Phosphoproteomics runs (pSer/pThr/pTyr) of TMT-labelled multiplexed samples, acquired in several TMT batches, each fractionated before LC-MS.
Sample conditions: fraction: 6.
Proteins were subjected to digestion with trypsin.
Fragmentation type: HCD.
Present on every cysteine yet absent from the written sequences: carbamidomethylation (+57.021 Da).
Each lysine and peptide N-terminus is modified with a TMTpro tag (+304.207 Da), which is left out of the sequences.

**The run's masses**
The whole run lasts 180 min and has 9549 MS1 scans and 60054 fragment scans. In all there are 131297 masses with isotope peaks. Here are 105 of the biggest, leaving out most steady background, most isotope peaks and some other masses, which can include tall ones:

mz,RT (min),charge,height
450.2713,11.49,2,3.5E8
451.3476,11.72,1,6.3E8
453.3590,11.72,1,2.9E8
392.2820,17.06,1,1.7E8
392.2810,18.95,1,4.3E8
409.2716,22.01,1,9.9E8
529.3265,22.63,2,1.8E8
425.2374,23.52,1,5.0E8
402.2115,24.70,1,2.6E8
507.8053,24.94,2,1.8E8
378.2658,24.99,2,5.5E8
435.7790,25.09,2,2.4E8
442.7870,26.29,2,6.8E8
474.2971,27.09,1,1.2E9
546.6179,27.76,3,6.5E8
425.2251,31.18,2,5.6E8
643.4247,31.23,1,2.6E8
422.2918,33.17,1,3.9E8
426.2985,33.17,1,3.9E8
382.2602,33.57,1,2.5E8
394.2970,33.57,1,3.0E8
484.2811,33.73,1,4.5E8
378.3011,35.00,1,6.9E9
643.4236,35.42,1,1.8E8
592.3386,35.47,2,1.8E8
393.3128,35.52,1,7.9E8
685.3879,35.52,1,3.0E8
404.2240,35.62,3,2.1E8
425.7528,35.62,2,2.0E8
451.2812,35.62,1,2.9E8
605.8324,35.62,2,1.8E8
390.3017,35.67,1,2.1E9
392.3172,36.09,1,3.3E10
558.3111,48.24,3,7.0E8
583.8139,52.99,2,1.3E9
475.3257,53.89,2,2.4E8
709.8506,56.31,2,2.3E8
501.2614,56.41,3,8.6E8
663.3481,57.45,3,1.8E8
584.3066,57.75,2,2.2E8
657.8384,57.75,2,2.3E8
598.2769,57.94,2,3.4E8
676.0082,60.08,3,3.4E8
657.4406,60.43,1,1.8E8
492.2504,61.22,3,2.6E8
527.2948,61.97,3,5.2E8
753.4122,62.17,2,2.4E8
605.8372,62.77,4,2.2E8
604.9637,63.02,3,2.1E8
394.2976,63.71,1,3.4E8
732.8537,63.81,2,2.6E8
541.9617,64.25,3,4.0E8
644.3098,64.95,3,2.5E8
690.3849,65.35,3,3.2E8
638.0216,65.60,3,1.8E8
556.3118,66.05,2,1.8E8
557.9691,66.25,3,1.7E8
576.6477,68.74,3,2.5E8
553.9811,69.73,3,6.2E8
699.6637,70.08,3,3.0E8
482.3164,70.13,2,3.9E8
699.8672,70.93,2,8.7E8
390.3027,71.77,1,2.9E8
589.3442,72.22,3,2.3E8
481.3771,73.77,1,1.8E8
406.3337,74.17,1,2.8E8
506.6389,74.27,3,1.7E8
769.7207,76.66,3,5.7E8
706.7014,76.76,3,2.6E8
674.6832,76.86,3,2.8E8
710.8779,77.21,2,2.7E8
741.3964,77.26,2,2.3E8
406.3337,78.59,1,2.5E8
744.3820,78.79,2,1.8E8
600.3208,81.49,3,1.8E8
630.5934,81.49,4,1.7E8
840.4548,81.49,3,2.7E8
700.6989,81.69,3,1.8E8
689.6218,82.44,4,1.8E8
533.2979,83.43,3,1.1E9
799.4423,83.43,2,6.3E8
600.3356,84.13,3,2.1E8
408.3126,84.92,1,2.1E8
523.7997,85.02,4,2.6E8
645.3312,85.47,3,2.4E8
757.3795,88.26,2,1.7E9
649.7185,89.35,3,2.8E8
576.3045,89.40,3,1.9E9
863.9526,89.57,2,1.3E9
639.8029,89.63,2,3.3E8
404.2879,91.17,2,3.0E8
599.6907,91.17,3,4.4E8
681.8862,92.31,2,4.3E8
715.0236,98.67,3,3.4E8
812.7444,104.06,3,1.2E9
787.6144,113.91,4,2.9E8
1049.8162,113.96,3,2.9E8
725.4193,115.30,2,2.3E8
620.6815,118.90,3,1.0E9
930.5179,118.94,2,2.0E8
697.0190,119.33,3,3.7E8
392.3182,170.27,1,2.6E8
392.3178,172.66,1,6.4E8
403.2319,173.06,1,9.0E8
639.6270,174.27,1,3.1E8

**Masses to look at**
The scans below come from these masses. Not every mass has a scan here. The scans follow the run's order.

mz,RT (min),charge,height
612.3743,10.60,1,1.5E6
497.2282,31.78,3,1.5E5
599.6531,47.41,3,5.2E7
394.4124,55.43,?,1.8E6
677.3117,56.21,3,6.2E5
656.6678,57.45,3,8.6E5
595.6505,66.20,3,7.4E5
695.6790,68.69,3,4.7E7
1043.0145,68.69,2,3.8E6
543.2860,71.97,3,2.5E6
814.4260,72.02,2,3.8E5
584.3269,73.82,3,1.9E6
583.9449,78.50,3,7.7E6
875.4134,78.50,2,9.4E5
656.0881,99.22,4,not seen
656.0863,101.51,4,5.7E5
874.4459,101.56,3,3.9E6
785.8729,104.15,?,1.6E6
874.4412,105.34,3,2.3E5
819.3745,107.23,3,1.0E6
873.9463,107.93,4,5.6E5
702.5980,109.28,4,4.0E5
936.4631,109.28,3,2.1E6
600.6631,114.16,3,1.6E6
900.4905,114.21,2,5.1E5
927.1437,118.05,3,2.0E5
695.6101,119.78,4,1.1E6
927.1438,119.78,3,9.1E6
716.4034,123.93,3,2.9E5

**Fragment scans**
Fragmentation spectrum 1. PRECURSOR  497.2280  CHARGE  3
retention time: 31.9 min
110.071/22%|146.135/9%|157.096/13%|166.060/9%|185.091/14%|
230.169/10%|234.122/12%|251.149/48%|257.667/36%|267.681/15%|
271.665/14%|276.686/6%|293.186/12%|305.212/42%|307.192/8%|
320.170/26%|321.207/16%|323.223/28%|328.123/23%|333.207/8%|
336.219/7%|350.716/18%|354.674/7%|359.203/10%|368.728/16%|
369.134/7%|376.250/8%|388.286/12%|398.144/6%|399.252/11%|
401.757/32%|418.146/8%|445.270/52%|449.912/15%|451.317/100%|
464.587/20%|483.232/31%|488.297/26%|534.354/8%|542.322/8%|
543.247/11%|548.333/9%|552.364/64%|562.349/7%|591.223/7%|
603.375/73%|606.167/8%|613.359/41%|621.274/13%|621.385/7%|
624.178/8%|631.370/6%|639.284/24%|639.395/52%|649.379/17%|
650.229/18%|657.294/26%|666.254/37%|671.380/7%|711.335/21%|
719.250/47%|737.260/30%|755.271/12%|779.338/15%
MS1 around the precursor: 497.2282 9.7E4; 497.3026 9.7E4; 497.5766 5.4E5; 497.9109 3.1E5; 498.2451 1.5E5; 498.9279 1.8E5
Possible identities:
1. AS(ph)PALGSGHHDG (0.99)
Fragment annotation:
* 110.071 = imm H
* 305.212 = tag ion
* 328.123 = y3
* 376.250 = b1
* 445.270 = b2-H3PO4
* 542.322 = b3-H3PO4
* 543.247 = b2
* 591.223 = y6-H2O
* 613.359 = b4-H3PO4
* 666.254 = y7
* 711.335 = b4
* 779.338 = y8

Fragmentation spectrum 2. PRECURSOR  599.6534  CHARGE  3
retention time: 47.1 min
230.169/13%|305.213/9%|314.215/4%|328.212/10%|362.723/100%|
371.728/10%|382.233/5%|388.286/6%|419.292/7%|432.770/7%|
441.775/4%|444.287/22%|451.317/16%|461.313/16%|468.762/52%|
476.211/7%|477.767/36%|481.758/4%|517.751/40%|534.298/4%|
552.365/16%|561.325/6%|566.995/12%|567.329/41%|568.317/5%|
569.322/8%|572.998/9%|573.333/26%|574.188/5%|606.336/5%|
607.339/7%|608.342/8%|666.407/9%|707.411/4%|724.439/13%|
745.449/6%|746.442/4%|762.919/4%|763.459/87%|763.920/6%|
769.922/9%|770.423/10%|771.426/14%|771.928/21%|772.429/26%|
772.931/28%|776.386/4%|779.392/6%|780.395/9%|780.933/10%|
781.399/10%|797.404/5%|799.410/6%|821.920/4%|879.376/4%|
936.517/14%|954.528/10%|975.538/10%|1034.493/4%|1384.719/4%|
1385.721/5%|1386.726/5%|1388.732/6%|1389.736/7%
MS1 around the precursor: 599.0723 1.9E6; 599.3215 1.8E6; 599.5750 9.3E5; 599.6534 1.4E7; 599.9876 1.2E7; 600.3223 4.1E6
Possible identities:
1. RPPS(ph)PDPNTK (0.99)
Fragment annotation:
* 305.213 = tag ion
* 328.212 = b3++
* 362.723 = b4-H3PO4++
* 382.233 = y4++
* 451.317 = y1
* 461.313 = b1
* 468.762 = b6-H3PO4++
* 517.751 = b6++
* 552.365 = y2
* 566.995 = precursor-H3PO4+++
* 574.188 = int PPS(ph)PD
* 666.407 = y3
* 724.439 = b4-H3PO4
* 745.449 = y4-H2O
* 763.459 = y4
* 936.517 = b6-H3PO4
* 975.538 = y6
* 1034.493 = b6

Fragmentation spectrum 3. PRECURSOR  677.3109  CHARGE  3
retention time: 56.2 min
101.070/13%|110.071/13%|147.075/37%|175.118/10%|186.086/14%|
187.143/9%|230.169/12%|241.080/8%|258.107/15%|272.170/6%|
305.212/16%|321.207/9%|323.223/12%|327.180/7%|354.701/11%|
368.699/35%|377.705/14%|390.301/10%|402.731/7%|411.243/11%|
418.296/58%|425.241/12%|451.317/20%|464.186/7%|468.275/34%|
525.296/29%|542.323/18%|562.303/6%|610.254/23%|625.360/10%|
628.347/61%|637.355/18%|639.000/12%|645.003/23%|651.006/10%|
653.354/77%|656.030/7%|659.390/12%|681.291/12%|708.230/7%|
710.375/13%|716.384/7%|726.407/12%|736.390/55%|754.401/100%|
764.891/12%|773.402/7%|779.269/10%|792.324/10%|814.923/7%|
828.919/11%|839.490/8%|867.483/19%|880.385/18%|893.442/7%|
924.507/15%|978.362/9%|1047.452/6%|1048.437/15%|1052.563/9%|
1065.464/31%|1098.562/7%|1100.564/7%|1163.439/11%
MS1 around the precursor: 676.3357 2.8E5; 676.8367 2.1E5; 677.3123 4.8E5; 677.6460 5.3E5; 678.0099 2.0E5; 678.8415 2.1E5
Possible identities:
1. YGQTLGQAQAHS(ph)QEQ (0.99)
Fragment annotation:
* 101.070 = imm Q
* 110.071 = imm H
* 147.075 = y1
* 186.086 = int GQ
* 258.107 = y2-H2O
* 305.212 = tag ion
* 468.275 = b1
* 525.296 = b2
* 610.254 = y5-H3PO4
* 625.360 = a3
* 653.354 = b3
* 681.291 = y6-H3PO4
* 708.230 = y5
* 726.407 = a4
* 736.390 = b4-H2O
* 754.401 = b4
* 764.891 = b12-H3PO4++
* 779.269 = y6
* 828.919 = b13-H3PO4++
* 839.490 = a5
* 867.483 = b5
* 880.385 = y8-H3PO4
* 893.442 = b14-H3PO4++
* 924.507 = b6
* 978.362 = y8
* 1052.563 = b7
* 1065.464 = y10-H3PO4
* 1163.439 = y10

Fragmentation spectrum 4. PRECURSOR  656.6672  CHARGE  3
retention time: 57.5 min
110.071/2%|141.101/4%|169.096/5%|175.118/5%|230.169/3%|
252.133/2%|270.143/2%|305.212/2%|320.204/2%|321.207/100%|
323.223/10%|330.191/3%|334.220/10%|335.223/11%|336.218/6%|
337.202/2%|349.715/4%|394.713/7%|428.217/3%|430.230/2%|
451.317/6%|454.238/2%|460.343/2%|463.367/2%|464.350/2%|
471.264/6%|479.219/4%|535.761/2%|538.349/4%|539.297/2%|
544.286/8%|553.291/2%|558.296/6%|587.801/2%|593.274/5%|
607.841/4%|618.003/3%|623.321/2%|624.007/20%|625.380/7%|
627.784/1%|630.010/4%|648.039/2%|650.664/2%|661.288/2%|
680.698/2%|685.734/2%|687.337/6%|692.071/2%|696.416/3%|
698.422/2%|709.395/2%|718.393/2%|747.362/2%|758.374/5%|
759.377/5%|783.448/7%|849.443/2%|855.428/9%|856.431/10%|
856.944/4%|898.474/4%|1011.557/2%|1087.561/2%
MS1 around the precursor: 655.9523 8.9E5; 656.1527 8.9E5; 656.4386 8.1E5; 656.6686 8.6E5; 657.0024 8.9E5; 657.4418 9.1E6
Possible identities:
1. RES(ph)EALDSASSK (0.98)
Fragment annotation:
* 305.212 = tag ion
* 330.191 = b3-H3PO4++
* 394.713 = b4-H3PO4++
* 430.230 = b5-H3PO4++
* 451.317 = y1
* 479.219 = b5++
* 535.761 = b6++
* 538.349 = y2
* 544.286 = b7-H3PO4++
* 587.801 = b8-H3PO4++
* 593.274 = b7++
* 623.321 = b9-H3PO4++
* 624.007 = precursor-H3PO4+++
* 625.380 = y3
* 627.784 = b8-H2O++
* 650.664 = precursor-H2O+++
* 696.416 = y4
* 783.448 = y5
* 898.474 = y6
* 1011.557 = y7
* 1087.561 = b7-H3PO4

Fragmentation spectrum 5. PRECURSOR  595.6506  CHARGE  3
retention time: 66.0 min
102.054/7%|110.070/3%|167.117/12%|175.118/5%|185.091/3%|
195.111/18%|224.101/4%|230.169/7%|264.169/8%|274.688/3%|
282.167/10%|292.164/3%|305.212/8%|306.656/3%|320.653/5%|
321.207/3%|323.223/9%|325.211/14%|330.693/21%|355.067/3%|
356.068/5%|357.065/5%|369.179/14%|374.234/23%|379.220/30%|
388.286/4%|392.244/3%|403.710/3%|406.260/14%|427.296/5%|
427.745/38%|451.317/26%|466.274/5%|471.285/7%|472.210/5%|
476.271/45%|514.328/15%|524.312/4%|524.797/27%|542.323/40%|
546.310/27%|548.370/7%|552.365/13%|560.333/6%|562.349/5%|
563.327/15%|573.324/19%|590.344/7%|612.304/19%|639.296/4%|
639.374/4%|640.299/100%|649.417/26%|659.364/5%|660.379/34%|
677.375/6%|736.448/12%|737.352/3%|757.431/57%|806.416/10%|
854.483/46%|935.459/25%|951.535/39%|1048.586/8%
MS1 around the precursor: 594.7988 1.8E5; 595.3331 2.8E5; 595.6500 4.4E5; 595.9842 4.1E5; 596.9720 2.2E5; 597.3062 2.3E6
Possible identities:
1. S(ph)PAPPPPPPPPPPR (0.99)
Fragment annotation:
* 167.117 = int PP-CO
* 175.118 = y1
* 195.111 = int PP
* 282.167 = y5++
* 292.164 = int PPP
* 305.212 = tag ion
* 330.693 = y6++
* 379.220 = y7++
* 427.745 = y8++
* 466.274 = y4
* 471.285 = b2-H3PO4
* 472.210 = b1
* 476.271 = y9++
* 524.797 = y10++
* 542.323 = b3-H3PO4
* 563.327 = y5
* 573.324 = y11++
* 612.304 = a3
* 639.374 = b4-H3PO4
* 640.299 = b3
* 660.379 = y6
* 737.352 = b4
* 757.431 = y7
* 854.483 = y8
* 951.535 = y9
* 1048.586 = y10

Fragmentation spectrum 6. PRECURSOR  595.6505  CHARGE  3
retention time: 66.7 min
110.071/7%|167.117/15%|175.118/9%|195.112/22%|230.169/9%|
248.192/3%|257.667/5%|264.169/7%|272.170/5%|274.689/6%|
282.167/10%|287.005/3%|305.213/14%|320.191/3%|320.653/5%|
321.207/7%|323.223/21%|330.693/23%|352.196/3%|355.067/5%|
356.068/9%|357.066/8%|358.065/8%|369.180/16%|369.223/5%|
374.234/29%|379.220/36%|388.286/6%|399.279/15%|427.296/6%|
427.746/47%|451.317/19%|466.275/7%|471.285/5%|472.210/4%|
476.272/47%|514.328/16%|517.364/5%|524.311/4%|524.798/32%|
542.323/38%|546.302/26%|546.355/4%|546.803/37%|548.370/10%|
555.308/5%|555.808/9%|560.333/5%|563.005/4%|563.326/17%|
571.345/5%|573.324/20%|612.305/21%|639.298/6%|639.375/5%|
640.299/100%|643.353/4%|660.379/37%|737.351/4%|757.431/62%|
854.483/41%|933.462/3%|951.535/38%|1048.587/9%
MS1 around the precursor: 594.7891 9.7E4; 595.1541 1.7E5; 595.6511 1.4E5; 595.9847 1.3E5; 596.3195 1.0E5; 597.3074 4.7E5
Same precursor as scan 5. Shared peaks include that scan's y7++, y8, y8++, y9, y9++, y10, y10++ and y11++.
Possible identities:
1. S(ph)PAPPPPPPPPPPR (0.99)
Fragment annotation:
* 167.117 = int PP-CO
* 175.118 = y1
* 195.112 = int PP
* 272.170 = y2
* 282.167 = y5++
* 305.213 = tag ion
* 330.693 = y6++
* 352.196 = y3-NH3
* 369.223 = y3
* 379.220 = y7++
* 427.746 = y8++
* 466.275 = y4
* 471.285 = b2-H3PO4
* 472.210 = b1
* 476.272 = y9++
* 524.798 = y10++
* 542.323 = b3-H3PO4
* 546.302 = y5-NH3
* 563.326 = y5
* 573.324 = y11++
* 612.305 = a3
* 639.375 = b4-H3PO4
* 640.299 = b3
* 643.353 = y6-NH3
* 660.379 = y6
* 737.351 = b4
* 757.431 = y7
* 854.483 = y8
* 951.535 = y9
* 1048.587 = y10

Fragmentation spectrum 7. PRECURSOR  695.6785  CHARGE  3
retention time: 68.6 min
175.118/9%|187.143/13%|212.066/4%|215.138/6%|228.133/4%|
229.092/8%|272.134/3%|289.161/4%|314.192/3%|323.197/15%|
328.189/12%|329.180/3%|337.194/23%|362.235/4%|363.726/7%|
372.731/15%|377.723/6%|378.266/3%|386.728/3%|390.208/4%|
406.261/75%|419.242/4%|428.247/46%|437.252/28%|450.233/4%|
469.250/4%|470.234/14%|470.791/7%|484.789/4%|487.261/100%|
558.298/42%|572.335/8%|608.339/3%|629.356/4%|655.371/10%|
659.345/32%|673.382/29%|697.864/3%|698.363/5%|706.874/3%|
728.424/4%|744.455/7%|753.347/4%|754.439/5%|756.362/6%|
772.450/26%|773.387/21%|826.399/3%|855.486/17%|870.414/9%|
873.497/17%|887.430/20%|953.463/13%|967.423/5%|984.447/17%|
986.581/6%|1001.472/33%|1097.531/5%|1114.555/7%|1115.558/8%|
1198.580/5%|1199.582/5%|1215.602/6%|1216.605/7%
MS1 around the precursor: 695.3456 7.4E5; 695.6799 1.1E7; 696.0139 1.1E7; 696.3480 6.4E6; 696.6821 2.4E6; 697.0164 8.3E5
Possible identities:
1. TPS(ph)TVTLNNNTAPTNR (0.85)
2. TPST(ph)VTLNNNTAPTNR (0.10)
Fragment annotation (top candidate):
* 175.118 = y1
* 187.143 = int TL-CO
* 215.138 = int TL
* 228.133 = int LN
* 229.092 = int NN
* 272.134 = y2-NH3
* 289.161 = y2
* 329.180 = int TLN
* 378.266 = a1
* 390.208 = y3
* 406.261 = b1
* 428.247 = int VTLN
* 469.250 = y4-H2O
* 470.234 = y4-NH3
* 487.261 = y4
* 558.298 = y5
* 572.335 = b3-H3PO4
* 659.345 = y6
* 673.382 = b4-H3PO4
* 753.347 = b4-H2O
* 756.362 = y7-NH3
* 772.450 = b5-H3PO4
* 773.387 = y7
* 873.497 = b6-H3PO4
* 887.430 = y8
* 953.463 = b6-H2O
* 984.447 = y9-NH3
* 986.581 = b7-H3PO4
* 1001.472 = y9
* 1097.531 = y10-NH3
* 1114.555 = y10
* 1115.558 = y10 isotope
* 1215.602 = y11
* 1216.605 = y11 isotope

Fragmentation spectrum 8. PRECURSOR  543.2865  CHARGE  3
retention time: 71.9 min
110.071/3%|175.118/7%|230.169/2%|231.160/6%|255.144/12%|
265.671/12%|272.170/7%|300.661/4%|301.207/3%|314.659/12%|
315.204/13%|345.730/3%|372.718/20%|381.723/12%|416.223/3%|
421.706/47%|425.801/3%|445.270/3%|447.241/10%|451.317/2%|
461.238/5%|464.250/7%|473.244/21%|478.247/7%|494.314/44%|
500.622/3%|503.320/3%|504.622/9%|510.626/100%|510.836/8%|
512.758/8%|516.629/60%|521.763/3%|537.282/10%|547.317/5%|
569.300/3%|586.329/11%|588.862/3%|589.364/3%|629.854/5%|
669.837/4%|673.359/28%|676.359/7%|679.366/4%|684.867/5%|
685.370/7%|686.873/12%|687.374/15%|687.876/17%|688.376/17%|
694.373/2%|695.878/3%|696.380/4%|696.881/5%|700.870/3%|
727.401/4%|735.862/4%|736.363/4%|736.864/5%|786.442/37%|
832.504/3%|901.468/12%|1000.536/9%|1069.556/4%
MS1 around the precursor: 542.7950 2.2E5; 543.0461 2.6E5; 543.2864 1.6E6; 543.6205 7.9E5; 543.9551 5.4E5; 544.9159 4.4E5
Possible identities:
1. RS(ph)VDISLGGSPR (0.99)
Fragment annotation:
* 175.118 = y1
* 231.160 = b1++
* 255.144 = y2-NH3
* 265.671 = b2-H3PO4++
* 272.170 = y2
* 314.659 = b2++
* 315.204 = b3-H3PO4++
* 372.718 = b4-H3PO4++
* 416.223 = y4
* 421.706 = b4++
* 473.244 = y5
* 478.247 = b5++
* 510.626 = precursor-H3PO4+++
* 512.758 = b6-H2O++
* 521.763 = b6++
* 537.282 = precursor-H2O+++
* 569.300 = y6-NH3
* 586.329 = y6
* 629.854 = b10-H3PO4++
* 669.837 = b10-H2O++
* 673.359 = y7
* 786.442 = y8
* 901.468 = y9
* 1000.536 = y10
* 1069.556 = y11-H3PO4

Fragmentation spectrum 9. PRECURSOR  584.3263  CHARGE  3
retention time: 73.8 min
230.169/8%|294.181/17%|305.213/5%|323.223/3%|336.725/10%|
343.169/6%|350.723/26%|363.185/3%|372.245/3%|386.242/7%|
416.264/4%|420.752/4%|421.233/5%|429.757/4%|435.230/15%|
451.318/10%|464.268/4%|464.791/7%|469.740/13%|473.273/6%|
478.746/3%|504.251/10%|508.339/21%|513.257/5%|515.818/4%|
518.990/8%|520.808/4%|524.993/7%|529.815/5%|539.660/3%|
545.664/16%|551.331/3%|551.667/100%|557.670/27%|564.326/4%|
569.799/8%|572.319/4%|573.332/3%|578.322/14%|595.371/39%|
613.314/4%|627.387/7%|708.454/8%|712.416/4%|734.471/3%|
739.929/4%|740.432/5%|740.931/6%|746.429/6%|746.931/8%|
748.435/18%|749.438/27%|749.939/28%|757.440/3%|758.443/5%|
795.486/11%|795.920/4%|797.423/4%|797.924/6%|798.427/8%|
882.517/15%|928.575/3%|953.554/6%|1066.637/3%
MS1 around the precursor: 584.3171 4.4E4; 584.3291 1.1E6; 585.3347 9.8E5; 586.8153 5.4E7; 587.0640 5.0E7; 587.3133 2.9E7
Possible identities:
1. RGS(ph)LASSLSGK (0.98)
Fragment annotation:
* 294.181 = b3-H3PO4++
* 305.213 = tag ion
* 343.169 = b3++
* 350.723 = b4-H3PO4++
* 386.242 = b5-H3PO4++
* 429.757 = b6-H3PO4++
* 435.230 = b5++
* 451.318 = y1
* 469.740 = b6-H2O++
* 473.273 = b7-H3PO4++
* 478.746 = b6++
* 508.339 = y2
* 513.257 = b7-H2O++
* 529.815 = b8-H3PO4++
* 551.667 = precursor-H3PO4+++
* 569.799 = b8-H2O++
* 573.332 = b9-H3PO4++
* 578.322 = precursor-H2O+++
* 595.371 = y3
* 613.314 = b9-H2O++
* 708.454 = y4
* 795.486 = y5
* 882.517 = y6
* 953.554 = y7
* 1066.637 = y8

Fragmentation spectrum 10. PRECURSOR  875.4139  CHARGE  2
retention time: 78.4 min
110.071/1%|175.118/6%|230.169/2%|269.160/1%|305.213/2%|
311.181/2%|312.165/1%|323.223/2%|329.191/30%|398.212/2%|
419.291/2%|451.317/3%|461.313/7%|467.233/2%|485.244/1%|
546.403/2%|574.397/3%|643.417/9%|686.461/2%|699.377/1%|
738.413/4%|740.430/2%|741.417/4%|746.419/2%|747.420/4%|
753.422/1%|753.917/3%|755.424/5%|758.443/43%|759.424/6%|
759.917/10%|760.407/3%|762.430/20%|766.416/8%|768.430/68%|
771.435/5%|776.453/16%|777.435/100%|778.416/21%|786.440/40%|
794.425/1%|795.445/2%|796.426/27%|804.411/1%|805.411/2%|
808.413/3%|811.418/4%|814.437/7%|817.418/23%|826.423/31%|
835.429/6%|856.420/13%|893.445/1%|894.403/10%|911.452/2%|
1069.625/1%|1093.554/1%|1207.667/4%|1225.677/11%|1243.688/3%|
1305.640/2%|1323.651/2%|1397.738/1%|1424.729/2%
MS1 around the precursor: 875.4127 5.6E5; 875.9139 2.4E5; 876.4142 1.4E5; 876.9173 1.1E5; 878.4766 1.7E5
Possible identities:
1. RIS(ph)DPLTSS(ph)PGR (0.95)
2. RIS(ph)DPLTS(ph)SPGR (0.05)
Fragment annotation (top candidate):
* 175.118 = y1
* 305.213 = tag ion
* 311.181 = y3-H2O
* 312.165 = y3-NH3
* 329.191 = y3
* 398.212 = y4-H3PO4
* 461.313 = b1
* 485.244 = y5-H3PO4
* 546.403 = a2
* 574.397 = b2
* 643.417 = b3-H3PO4
* 699.377 = y7-H3PO4
* 758.443 = b4-H3PO4
* 796.426 = y8-H3PO4
* 826.423 = precursor-H3PO4++
* 856.420 = b4
* 894.403 = y8
* 911.452 = y9-H3PO4
* 1069.625 = b7-H3PO4
* 1323.651 = b9-H3PO4

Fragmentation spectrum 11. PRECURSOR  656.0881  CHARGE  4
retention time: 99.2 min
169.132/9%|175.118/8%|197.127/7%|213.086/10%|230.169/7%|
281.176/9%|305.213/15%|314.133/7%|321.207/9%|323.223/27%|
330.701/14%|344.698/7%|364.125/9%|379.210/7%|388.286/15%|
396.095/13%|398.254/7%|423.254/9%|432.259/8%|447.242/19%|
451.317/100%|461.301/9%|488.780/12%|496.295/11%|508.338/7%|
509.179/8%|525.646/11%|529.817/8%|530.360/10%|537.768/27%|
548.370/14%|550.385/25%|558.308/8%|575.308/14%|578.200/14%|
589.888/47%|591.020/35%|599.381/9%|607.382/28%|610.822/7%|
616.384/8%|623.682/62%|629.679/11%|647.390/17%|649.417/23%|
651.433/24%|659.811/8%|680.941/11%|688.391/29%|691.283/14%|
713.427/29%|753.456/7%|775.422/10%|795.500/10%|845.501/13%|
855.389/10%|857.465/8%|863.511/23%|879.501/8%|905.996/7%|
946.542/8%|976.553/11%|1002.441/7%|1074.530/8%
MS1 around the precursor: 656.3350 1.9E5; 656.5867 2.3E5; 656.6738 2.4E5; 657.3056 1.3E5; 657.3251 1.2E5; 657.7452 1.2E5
Possible identities:
1. SNS(ph)LSEQLTVNSNPDTVK (0.65)
2. S(ph)NSLSEQLTVNSNPDTVK (0.25)
Fragment annotation (top candidate):
* 305.213 = tag ion
* 314.133 = int PDT
* 423.254 = y5-H2O++
* 432.259 = y5++
* 451.317 = y1
* 550.385 = y2
* 575.308 = b3-H3PO4
* 651.433 = y3
* 688.391 = b4-H3PO4
* 775.422 = b5-H3PO4
* 845.501 = y5-H2O
* 855.389 = b5-H2O
* 863.511 = y5
* 1002.441 = b6

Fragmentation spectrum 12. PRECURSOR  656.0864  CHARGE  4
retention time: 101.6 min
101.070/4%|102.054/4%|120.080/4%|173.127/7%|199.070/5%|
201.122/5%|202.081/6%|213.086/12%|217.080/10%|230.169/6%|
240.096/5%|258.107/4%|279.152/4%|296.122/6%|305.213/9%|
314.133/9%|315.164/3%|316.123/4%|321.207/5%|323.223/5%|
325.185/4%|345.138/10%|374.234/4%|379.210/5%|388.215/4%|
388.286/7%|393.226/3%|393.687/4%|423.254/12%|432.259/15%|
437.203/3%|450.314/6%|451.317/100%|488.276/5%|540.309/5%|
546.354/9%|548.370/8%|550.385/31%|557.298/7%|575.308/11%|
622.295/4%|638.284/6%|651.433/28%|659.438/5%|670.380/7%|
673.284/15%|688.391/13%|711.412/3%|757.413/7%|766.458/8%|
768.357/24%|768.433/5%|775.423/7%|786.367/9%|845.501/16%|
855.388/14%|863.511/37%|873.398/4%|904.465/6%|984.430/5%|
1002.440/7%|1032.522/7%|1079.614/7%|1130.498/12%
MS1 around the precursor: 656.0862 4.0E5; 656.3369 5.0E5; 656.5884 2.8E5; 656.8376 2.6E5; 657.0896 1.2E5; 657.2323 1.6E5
Possible identities:
1. S(ph)NSLSEQLTVNSNPDTVK (0.90)
2. SNS(ph)LSEQLTVNSNPDTVK (0.05)
Fragment annotation (top candidate):
* 101.070 = imm Q
* 102.054 = imm E
* 173.127 = int SL-CO
* 199.070 = int SE-H2O
* 201.122 = int SL
* 202.081 = int NS
* 213.086 = int PD
* 217.080 = int SE
* 240.096 = int EQ-H2O
* 258.107 = int EQ
* 296.122 = int PDT-H2O
* 305.213 = tag ion
* 314.133 = int PDT
* 315.164 = int NSL
* 316.123 = int NSN
* 345.138 = int SEQ
* 423.254 = y5-H2O++
* 432.259 = y5++
* 451.317 = y1
* 488.276 = b2-H3PO4
* 550.385 = y2
* 575.308 = b3-H3PO4
* 651.433 = y3
* 673.284 = b3
* 688.391 = b4-H3PO4
* 766.458 = y4
* 768.357 = b4-H2O
* 775.423 = b5-H3PO4
* 786.367 = b4
* 845.501 = y5-H2O
* 855.388 = b5-H2O
* 863.511 = y5
* 873.398 = b5
* 904.465 = b6-H3PO4
* 984.430 = b6-H2O
* 1002.440 = b6
* 1032.522 = b7-H3PO4
* 1130.498 = b7

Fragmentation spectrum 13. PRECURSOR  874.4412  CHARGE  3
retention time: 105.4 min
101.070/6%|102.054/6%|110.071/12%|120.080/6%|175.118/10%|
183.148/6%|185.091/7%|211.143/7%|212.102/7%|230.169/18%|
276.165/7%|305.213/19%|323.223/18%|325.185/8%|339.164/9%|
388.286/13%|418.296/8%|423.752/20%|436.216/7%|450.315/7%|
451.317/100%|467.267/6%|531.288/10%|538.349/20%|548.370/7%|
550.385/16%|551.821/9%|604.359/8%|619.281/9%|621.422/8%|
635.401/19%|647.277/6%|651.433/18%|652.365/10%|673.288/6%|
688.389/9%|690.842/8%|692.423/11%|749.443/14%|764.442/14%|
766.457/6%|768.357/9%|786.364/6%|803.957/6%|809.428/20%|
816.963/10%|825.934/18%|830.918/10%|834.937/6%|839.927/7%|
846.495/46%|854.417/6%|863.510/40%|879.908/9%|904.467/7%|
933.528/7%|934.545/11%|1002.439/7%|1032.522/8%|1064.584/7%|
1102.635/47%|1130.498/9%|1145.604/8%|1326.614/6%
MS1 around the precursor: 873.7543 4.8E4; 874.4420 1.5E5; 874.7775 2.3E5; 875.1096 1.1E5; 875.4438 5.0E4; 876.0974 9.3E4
The same neutral mass as scan 12, at another charge, but 4 min later. Shared peaks include scan 12's b4, b6, b7, y1, y2, y3, y4 and y5.
Possible identities:
1. S(ph)NSLSEQLTVNSNPDTVK (0.60)
2. SNS(ph)LSEQLTVNSNPDTVK (0.25)
Fragment annotation (top candidate):
* 101.070 = imm Q
* 102.054 = imm E
* 212.102 = int NP
* 305.213 = tag ion
* 451.317 = y1
* 550.385 = y2
* 651.433 = y3
* 673.288 = b3
* 688.389 = b4-H3PO4
* 766.457 = y4
* 768.357 = b4-H2O
* 786.364 = b4
* 863.510 = y5
* 904.467 = b6-H3PO4
* 1002.439 = b6
* 1032.522 = b7-H3PO4
* 1064.584 = y7
* 1130.498 = b7
* 1145.604 = b8-H3PO4
* 1326.614 = b9-H2O

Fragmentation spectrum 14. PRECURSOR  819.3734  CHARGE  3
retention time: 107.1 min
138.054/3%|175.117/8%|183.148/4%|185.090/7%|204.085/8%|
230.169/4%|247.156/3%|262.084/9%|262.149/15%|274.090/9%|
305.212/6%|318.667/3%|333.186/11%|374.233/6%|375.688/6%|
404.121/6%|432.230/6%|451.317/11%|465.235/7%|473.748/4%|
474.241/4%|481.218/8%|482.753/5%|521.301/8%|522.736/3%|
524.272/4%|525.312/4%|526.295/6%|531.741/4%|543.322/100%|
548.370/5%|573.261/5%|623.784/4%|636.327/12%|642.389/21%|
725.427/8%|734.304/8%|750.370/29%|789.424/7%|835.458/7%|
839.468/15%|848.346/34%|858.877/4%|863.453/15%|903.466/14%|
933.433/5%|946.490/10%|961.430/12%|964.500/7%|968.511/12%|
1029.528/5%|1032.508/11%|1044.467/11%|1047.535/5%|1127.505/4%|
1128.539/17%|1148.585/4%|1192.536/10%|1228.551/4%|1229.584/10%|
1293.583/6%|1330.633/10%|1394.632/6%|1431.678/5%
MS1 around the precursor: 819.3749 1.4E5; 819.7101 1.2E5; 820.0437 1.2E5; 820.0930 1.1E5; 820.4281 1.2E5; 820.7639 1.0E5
Possible identities:
1. S(ph)FDNLTTTCENM(ox)VPLASR (0.99)
Fragment annotation:
* 175.117 = y1
* 262.084 = int TC
* 262.149 = y2
* 305.212 = tag ion
* 333.186 = y3
* 404.121 = int CEN
* 521.301 = b2-H3PO4
* 525.312 = y5-H2O
* 526.295 = y5-NH3
* 543.322 = y5
* 636.327 = b3-H3PO4
* 642.389 = y6
* 725.427 = y7-CH4SO
* 734.304 = b3
* 750.370 = b4-H3PO4
* 789.424 = y7
* 839.468 = y8-CH4SO
* 848.346 = b4
* 863.453 = b5-H3PO4
* 903.466 = y8
* 933.433 = a5
* 961.430 = b5
* 964.500 = b6-H3PO4
* 968.511 = y9-CH4SO
* 1032.508 = y9
* 1044.467 = b6-H2O
* 1128.539 = y10-CH4SO
* 1192.536 = y10
* 1228.551 = precursor++
* 1229.584 = y11-CH4SO
* 1293.583 = y11
* 1330.633 = y12-CH4SO
* 1394.632 = y12
* 1431.678 = y13-CH4SO

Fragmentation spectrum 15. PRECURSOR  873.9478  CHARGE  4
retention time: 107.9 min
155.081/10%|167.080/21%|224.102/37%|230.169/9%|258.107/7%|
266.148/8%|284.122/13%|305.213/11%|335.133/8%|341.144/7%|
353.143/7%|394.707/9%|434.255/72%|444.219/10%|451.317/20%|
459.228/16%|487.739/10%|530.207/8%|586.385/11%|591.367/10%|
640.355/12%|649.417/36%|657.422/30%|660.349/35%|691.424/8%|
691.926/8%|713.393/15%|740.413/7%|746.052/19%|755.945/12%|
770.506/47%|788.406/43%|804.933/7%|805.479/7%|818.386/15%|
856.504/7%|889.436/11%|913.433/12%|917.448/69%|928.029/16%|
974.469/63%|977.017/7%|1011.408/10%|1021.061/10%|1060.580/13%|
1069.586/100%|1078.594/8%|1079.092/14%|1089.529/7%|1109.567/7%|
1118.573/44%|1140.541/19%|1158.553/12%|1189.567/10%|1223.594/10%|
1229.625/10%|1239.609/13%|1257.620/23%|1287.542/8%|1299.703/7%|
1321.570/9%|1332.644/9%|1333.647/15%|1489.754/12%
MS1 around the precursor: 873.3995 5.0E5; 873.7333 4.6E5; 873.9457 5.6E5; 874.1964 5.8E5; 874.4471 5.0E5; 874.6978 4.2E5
Possible identities:
1. EPEQEGPSVPGEGSTVESLPRPLS(ph)PTK (0.95)
Fragment annotation:
* 155.081 = int GP
* 258.107 = int EQ
* 284.122 = int EGP
* 305.213 = tag ion
* 341.144 = int PGEG
* 434.255 = b1
* 451.317 = y1
* 591.367 = y8-H3PO4++
* 640.355 = y8++
* 649.417 = y3
* 660.349 = b3
* 691.424 = y10-H3PO4++
* 691.926 = y10-H3PO4++ isotope
* 740.413 = y10++
* 746.052 = y18+++
* 755.945 = y11-H3PO4++
* 788.406 = b4
* 804.933 = y11++
* 805.479 = y12-H3PO4++
* 917.448 = b5
* 928.029 = y15-H3PO4++
* 974.469 = b6
* 977.017 = y15++
* 1021.061 = y17-H3PO4++
* 1069.586 = y18-H3PO4++
* 1109.567 = y18-H2O++
* 1118.573 = y18++
* 1140.541 = b8-H2O
* 1158.553 = b8
* 1229.625 = a9
* 1239.609 = b9-H2O
* 1257.620 = b9

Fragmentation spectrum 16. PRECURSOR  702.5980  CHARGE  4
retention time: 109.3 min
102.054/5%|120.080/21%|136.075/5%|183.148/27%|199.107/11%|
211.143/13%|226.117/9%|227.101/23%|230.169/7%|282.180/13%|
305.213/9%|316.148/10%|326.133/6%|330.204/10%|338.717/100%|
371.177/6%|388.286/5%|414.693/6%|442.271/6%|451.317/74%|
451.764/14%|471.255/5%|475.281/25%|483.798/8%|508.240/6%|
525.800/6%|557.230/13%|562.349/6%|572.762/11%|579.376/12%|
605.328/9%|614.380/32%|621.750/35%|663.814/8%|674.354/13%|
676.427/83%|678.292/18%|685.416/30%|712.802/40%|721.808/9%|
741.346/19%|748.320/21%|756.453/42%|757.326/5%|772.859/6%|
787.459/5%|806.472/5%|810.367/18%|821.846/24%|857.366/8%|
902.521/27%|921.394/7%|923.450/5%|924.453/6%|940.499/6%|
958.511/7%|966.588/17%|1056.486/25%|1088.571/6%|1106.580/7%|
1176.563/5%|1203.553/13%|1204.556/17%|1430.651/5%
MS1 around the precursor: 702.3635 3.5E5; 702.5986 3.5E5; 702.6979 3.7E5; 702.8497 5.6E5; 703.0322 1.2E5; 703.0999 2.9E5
Possible identities:
1. HYS(ph)PEDELSAEAQPIAAYK (0.95)
Fragment annotation:
* 102.054 = imm E
* 136.075 = imm Y
* 183.148 = int PI-CO
* 199.107 = int PE-CO
* 211.143 = int PI
* 226.117 = int QP
* 227.101 = int PE
* 282.180 = int PIA
* 305.213 = tag ion
* 442.271 = b1
* 451.317 = y1
* 475.281 = y6-NH3++
* 483.798 = y6++
* 508.240 = b6-H3PO4++
* 557.230 = b6++
* 572.762 = b7-H3PO4++
* 605.328 = b2
* 614.380 = y2
* 621.750 = b7++
* 674.354 = b3-H3PO4
* 678.292 = b8++
* 685.416 = y3
* 712.802 = b9-H2O++
* 721.808 = b9++
* 748.320 = b10-H2O++
* 756.453 = y4
* 757.326 = b10++
* 772.859 = b11-H3PO4++
* 821.846 = b11++
* 857.366 = b12++
* 921.394 = b13++
* 966.588 = y6

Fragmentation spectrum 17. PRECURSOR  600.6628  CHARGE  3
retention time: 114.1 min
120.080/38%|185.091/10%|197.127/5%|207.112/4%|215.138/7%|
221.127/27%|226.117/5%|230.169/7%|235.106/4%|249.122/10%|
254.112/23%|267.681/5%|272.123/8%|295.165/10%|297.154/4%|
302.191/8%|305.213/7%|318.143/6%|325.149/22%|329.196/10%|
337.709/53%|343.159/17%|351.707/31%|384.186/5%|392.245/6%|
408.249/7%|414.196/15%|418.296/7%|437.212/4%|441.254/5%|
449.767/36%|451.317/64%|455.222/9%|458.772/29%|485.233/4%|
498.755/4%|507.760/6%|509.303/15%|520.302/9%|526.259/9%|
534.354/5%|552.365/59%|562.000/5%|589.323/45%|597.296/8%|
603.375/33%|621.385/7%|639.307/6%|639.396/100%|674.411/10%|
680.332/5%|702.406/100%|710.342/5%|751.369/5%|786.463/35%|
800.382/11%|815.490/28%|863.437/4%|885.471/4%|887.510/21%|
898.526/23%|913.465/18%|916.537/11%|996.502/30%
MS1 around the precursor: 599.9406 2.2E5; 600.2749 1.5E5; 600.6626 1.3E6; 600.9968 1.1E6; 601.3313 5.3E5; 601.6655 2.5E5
Possible identities:
1. SQS(ph)LLTFSTK (0.99)
Fragment annotation:
* 120.080 = imm F
* 197.127 = int LT-H2O
* 207.112 = int FS-CO
* 215.138 = int LT
* 221.127 = int TF-CO
* 235.106 = int FS
* 249.122 = int TF
* 267.681 = y2-H2O++
* 305.213 = tag ion
* 392.245 = b1
* 451.317 = y1
* 520.302 = b2
* 534.354 = y2-H2O
* 552.365 = y2
* 589.323 = b3-H3PO4
* 621.385 = y3-H2O
* 639.396 = y3
* 702.406 = b4-H3PO4
* 786.463 = y4
* 800.382 = b4
* 815.490 = b5-H3PO4
* 885.471 = a5
* 887.510 = y5
* 913.465 = b5
* 916.537 = b6-H3PO4
* 996.502 = b6-H2O

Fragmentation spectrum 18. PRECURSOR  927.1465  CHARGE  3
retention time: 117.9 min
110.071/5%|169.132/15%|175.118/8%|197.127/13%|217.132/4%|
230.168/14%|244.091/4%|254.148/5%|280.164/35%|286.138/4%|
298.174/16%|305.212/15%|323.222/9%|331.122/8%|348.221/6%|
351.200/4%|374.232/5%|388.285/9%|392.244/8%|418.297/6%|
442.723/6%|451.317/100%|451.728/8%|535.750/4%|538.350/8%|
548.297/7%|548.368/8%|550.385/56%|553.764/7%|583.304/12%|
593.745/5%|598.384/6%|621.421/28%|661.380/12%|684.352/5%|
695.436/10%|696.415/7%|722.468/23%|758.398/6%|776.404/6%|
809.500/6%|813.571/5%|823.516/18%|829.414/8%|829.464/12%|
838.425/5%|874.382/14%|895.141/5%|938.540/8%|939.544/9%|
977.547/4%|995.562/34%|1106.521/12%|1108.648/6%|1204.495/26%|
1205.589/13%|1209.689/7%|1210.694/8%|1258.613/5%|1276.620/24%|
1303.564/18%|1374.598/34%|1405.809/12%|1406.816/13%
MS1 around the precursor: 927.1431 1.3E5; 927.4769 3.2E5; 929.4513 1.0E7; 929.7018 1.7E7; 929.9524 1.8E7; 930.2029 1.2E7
Possible identities:
1. SSS(ph)LDSGADVAPVTLGDTTAVK (0.55)
2. SS(ph)SLDSGADVAPVTLGDTTAVK (0.35)
3. S(ph)SSLDSGADVAPVTLGDTTAVK (0.05)
Fragment annotation (top candidate):
* 169.132 = int PV-CO
* 197.127 = int PV
* 244.091 = int GAD
* 280.164 = int PVT-H2O
* 286.138 = int ADV
* 298.174 = int PVT
* 305.212 = tag ion
* 331.122 = int DSGA
* 392.244 = b1
* 451.317 = y1
* 548.297 = b3-H3PO4
* 550.385 = y2
* 583.304 = int PVTLGD
* 621.421 = y3
* 661.380 = b4-H3PO4
* 722.468 = y4
* 776.404 = b5-H3PO4
* 823.516 = y5
* 874.382 = b5
* 938.540 = y6
* 939.544 = y6 isotope
* 977.547 = y7-H2O
* 995.562 = y7
* 1106.521 = b9-H3PO4
* 1108.648 = y8
* 1204.495 = b9
* 1205.589 = b10-H3PO4
* 1209.689 = y9
* 1210.694 = y9 isotope
* 1276.620 = b11-H3PO4
* 1303.564 = b10
* 1374.598 = b11
* 1405.809 = y11
* 1406.816 = y11 isotope

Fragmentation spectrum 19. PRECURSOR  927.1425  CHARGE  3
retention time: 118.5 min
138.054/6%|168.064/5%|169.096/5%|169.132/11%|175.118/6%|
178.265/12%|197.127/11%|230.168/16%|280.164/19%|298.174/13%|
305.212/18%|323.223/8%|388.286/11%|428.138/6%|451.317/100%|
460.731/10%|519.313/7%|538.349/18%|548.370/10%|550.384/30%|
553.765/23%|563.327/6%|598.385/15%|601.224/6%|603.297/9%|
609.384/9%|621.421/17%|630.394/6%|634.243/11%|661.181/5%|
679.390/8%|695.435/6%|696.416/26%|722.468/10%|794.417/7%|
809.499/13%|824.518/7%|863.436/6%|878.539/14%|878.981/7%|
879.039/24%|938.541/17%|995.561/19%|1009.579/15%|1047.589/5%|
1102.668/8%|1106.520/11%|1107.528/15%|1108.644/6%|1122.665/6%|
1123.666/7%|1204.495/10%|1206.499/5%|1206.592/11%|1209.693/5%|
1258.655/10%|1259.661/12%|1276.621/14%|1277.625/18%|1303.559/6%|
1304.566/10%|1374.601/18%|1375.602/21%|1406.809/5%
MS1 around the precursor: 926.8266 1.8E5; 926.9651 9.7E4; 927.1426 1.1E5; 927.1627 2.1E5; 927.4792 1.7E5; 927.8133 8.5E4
Possible identities:
1. SSSLDS(ph)GADVAPVTLGDTTAVK (0.98)
Fragment annotation:
* 280.164 = int PVT-H2O
* 298.174 = int PVT
* 305.212 = tag ion
* 451.317 = y1
* 550.384 = y2
* 621.421 = y3
* 679.390 = b4
* 722.468 = y4
* 794.417 = b5
* 863.436 = b6-H3PO4
* 938.541 = y6
* 995.561 = y7
* 1106.520 = b9-H3PO4
* 1108.644 = y8
* 1204.495 = b9
* 1209.693 = y9
* 1276.621 = b11-H3PO4
* 1277.625 = b11-H3PO4 isotope
* 1303.559 = b10
* 1374.601 = b11
* 1375.602 = b11 isotope

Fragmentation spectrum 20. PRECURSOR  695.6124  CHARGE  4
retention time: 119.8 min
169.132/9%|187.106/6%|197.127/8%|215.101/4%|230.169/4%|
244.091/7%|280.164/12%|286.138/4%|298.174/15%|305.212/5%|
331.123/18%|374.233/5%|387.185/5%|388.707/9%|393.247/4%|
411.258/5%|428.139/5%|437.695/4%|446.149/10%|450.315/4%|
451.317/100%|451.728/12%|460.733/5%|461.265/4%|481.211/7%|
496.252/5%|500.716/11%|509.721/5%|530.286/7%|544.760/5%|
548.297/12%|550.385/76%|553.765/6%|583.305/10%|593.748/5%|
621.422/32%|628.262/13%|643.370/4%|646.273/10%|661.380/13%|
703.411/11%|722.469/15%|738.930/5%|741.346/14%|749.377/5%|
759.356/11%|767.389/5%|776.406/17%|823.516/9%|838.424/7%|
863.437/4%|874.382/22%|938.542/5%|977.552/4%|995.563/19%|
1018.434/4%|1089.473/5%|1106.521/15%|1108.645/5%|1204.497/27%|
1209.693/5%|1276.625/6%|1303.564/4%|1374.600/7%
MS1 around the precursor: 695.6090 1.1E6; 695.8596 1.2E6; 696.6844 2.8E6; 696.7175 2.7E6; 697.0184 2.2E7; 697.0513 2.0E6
Same neutral mass as scan 19, in a different charge state. A modification may sit on another residue here, which would move the fragments between the two sites. Recurring here: that scan's y1, y2, y3, y4, y6, y7, y8 and y9.
Possible identities:
1. S(ph)SSLDSGADVAPVTLGDTTAVK (0.85)
2. SS(ph)SLDSGADVAPVTLGDTTAVK (0.10)
Fragment annotation (top candidate):
* 169.132 = int PV-CO
* 187.106 = int DV-CO
* 197.127 = int PV
* 215.101 = int DV
* 244.091 = int GAD
* 280.164 = int PVT-H2O
* 286.138 = int ADV
* 298.174 = int PVT
* 305.212 = tag ion
* 331.123 = int DSGA
* 387.185 = int TLGD
* 411.258 = int PVTL
* 451.317 = y1
* 461.265 = b2-H3PO4
* 548.297 = b3-H3PO4
* 550.385 = y2
* 583.305 = int PVTLGD
* 621.422 = y3
* 628.262 = b3-H2O
* 646.273 = b3
* 661.380 = b4-H3PO4
* 703.411 = y11++
* 722.469 = y4
* 738.930 = y12++
* 741.346 = b4-H2O
* 759.356 = b4
* 776.406 = b5-H3PO4
* 823.516 = y5
* 863.437 = b6-H3PO4
* 874.382 = b5
* 938.542 = y6
* 977.552 = y7-H2O
* 995.563 = y7
* 1018.434 = b7
* 1089.473 = b8
* 1106.521 = b9-H3PO4
* 1108.645 = y8
* 1204.497 = b9
* 1209.693 = y9
* 1276.625 = b11-H3PO4
* 1303.564 = b10
* 1374.600 = b11

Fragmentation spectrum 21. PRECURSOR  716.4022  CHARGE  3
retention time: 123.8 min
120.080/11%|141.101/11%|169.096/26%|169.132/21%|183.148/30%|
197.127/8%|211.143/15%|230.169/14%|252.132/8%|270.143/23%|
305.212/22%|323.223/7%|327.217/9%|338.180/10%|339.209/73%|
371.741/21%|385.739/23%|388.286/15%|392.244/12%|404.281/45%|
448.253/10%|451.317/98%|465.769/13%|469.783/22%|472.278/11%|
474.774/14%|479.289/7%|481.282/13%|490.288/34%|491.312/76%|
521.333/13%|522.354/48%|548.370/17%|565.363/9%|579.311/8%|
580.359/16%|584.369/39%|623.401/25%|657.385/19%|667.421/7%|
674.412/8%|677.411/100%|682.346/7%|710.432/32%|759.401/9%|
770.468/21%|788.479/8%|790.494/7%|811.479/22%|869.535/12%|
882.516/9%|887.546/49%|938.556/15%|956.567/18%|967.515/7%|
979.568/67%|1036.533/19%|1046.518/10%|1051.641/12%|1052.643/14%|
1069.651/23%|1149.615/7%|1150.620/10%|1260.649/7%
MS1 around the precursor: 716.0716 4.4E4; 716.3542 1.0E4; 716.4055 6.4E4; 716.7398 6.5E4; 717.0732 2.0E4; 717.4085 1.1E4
Possible identities:
1. VPT(ph)PPSTPVPLPEK (0.95)
Fragment annotation:
* 305.212 = tag ion
* 339.209 = y3++
* 404.281 = b1
* 451.317 = y1
* 579.311 = int PPSTPV
* 580.359 = y2
* 584.369 = b3-H3PO4
* 677.411 = y3
* 682.346 = b3
* 790.494 = y4
* 869.535 = y5-H2O
* 887.546 = y5
* 1046.518 = b7-H2O
* 1260.649 = b9
Probably mixed in: SVPS(ph)LVSIPATSTAK/3 at m/z 716.07, with b2 491.312, y2 522.354, y3 623.401, y4 710.432, y5 811.479, y6 882.516, b6 967.515, y7 979.568

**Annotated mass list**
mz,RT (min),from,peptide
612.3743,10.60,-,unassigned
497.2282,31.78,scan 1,AS(ph)PALGSGHHDG
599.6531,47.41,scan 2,RPPS(ph)PDPNTK
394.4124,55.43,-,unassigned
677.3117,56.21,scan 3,YGQTLGQAQAHS(ph)QEQ
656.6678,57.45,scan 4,RES(ph)EALDSASSK
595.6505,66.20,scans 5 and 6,S(ph)PAPPPPPPPPPPR
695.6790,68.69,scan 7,TPS(ph)TVTLNNNTAPTNR (site uncertain)
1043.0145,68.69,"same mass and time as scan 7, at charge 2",TPS(ph)TVTLNNNTAPTNR (site uncertain)
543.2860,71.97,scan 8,RS(ph)VDISLGGSPR
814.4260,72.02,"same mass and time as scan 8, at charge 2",RS(ph)VDISLGGSPR
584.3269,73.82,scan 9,RGS(ph)LASSLSGK
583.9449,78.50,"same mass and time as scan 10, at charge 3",RIS(ph)DPLTSS(ph)PGR (site uncertain)
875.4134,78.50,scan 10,RIS(ph)DPLTSS(ph)PGR (site uncertain)
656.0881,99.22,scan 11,SNS(ph)LSEQLTVNSNPDTVK (site uncertain)
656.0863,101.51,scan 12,S(ph)NSLSEQLTVNSNPDTVK (site uncertain)
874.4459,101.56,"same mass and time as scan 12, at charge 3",S(ph)NSLSEQLTVNSNPDTVK (site uncertain)
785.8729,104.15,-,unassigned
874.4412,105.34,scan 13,S(ph)NSLSEQLTVNSNPDTVK (site uncertain)
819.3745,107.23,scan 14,S(ph)FDNLTTTCENM(ox)VPLASR
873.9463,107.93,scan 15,EPEQEGPSVPGEGSTVESLPRPLS(ph)PTK
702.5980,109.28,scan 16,HYS(ph)PEDELSAEAQPIAAYK
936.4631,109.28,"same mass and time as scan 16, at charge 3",HYS(ph)PEDELSAEAQPIAAYK
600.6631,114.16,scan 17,SQS(ph)LLTFSTK
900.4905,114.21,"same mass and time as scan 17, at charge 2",SQS(ph)LLTFSTK
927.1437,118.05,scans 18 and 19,SSSLDS(ph)GADVAPVTLGDTTAVK
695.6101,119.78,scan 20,S(ph)SSLDSGADVAPVTLGDTTAVK (site uncertain)
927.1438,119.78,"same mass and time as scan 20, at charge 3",S(ph)SSLDSGADVAPVTLGDTTAVK (site uncertain)
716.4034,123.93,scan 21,VPT(ph)PPSTPVPLPEK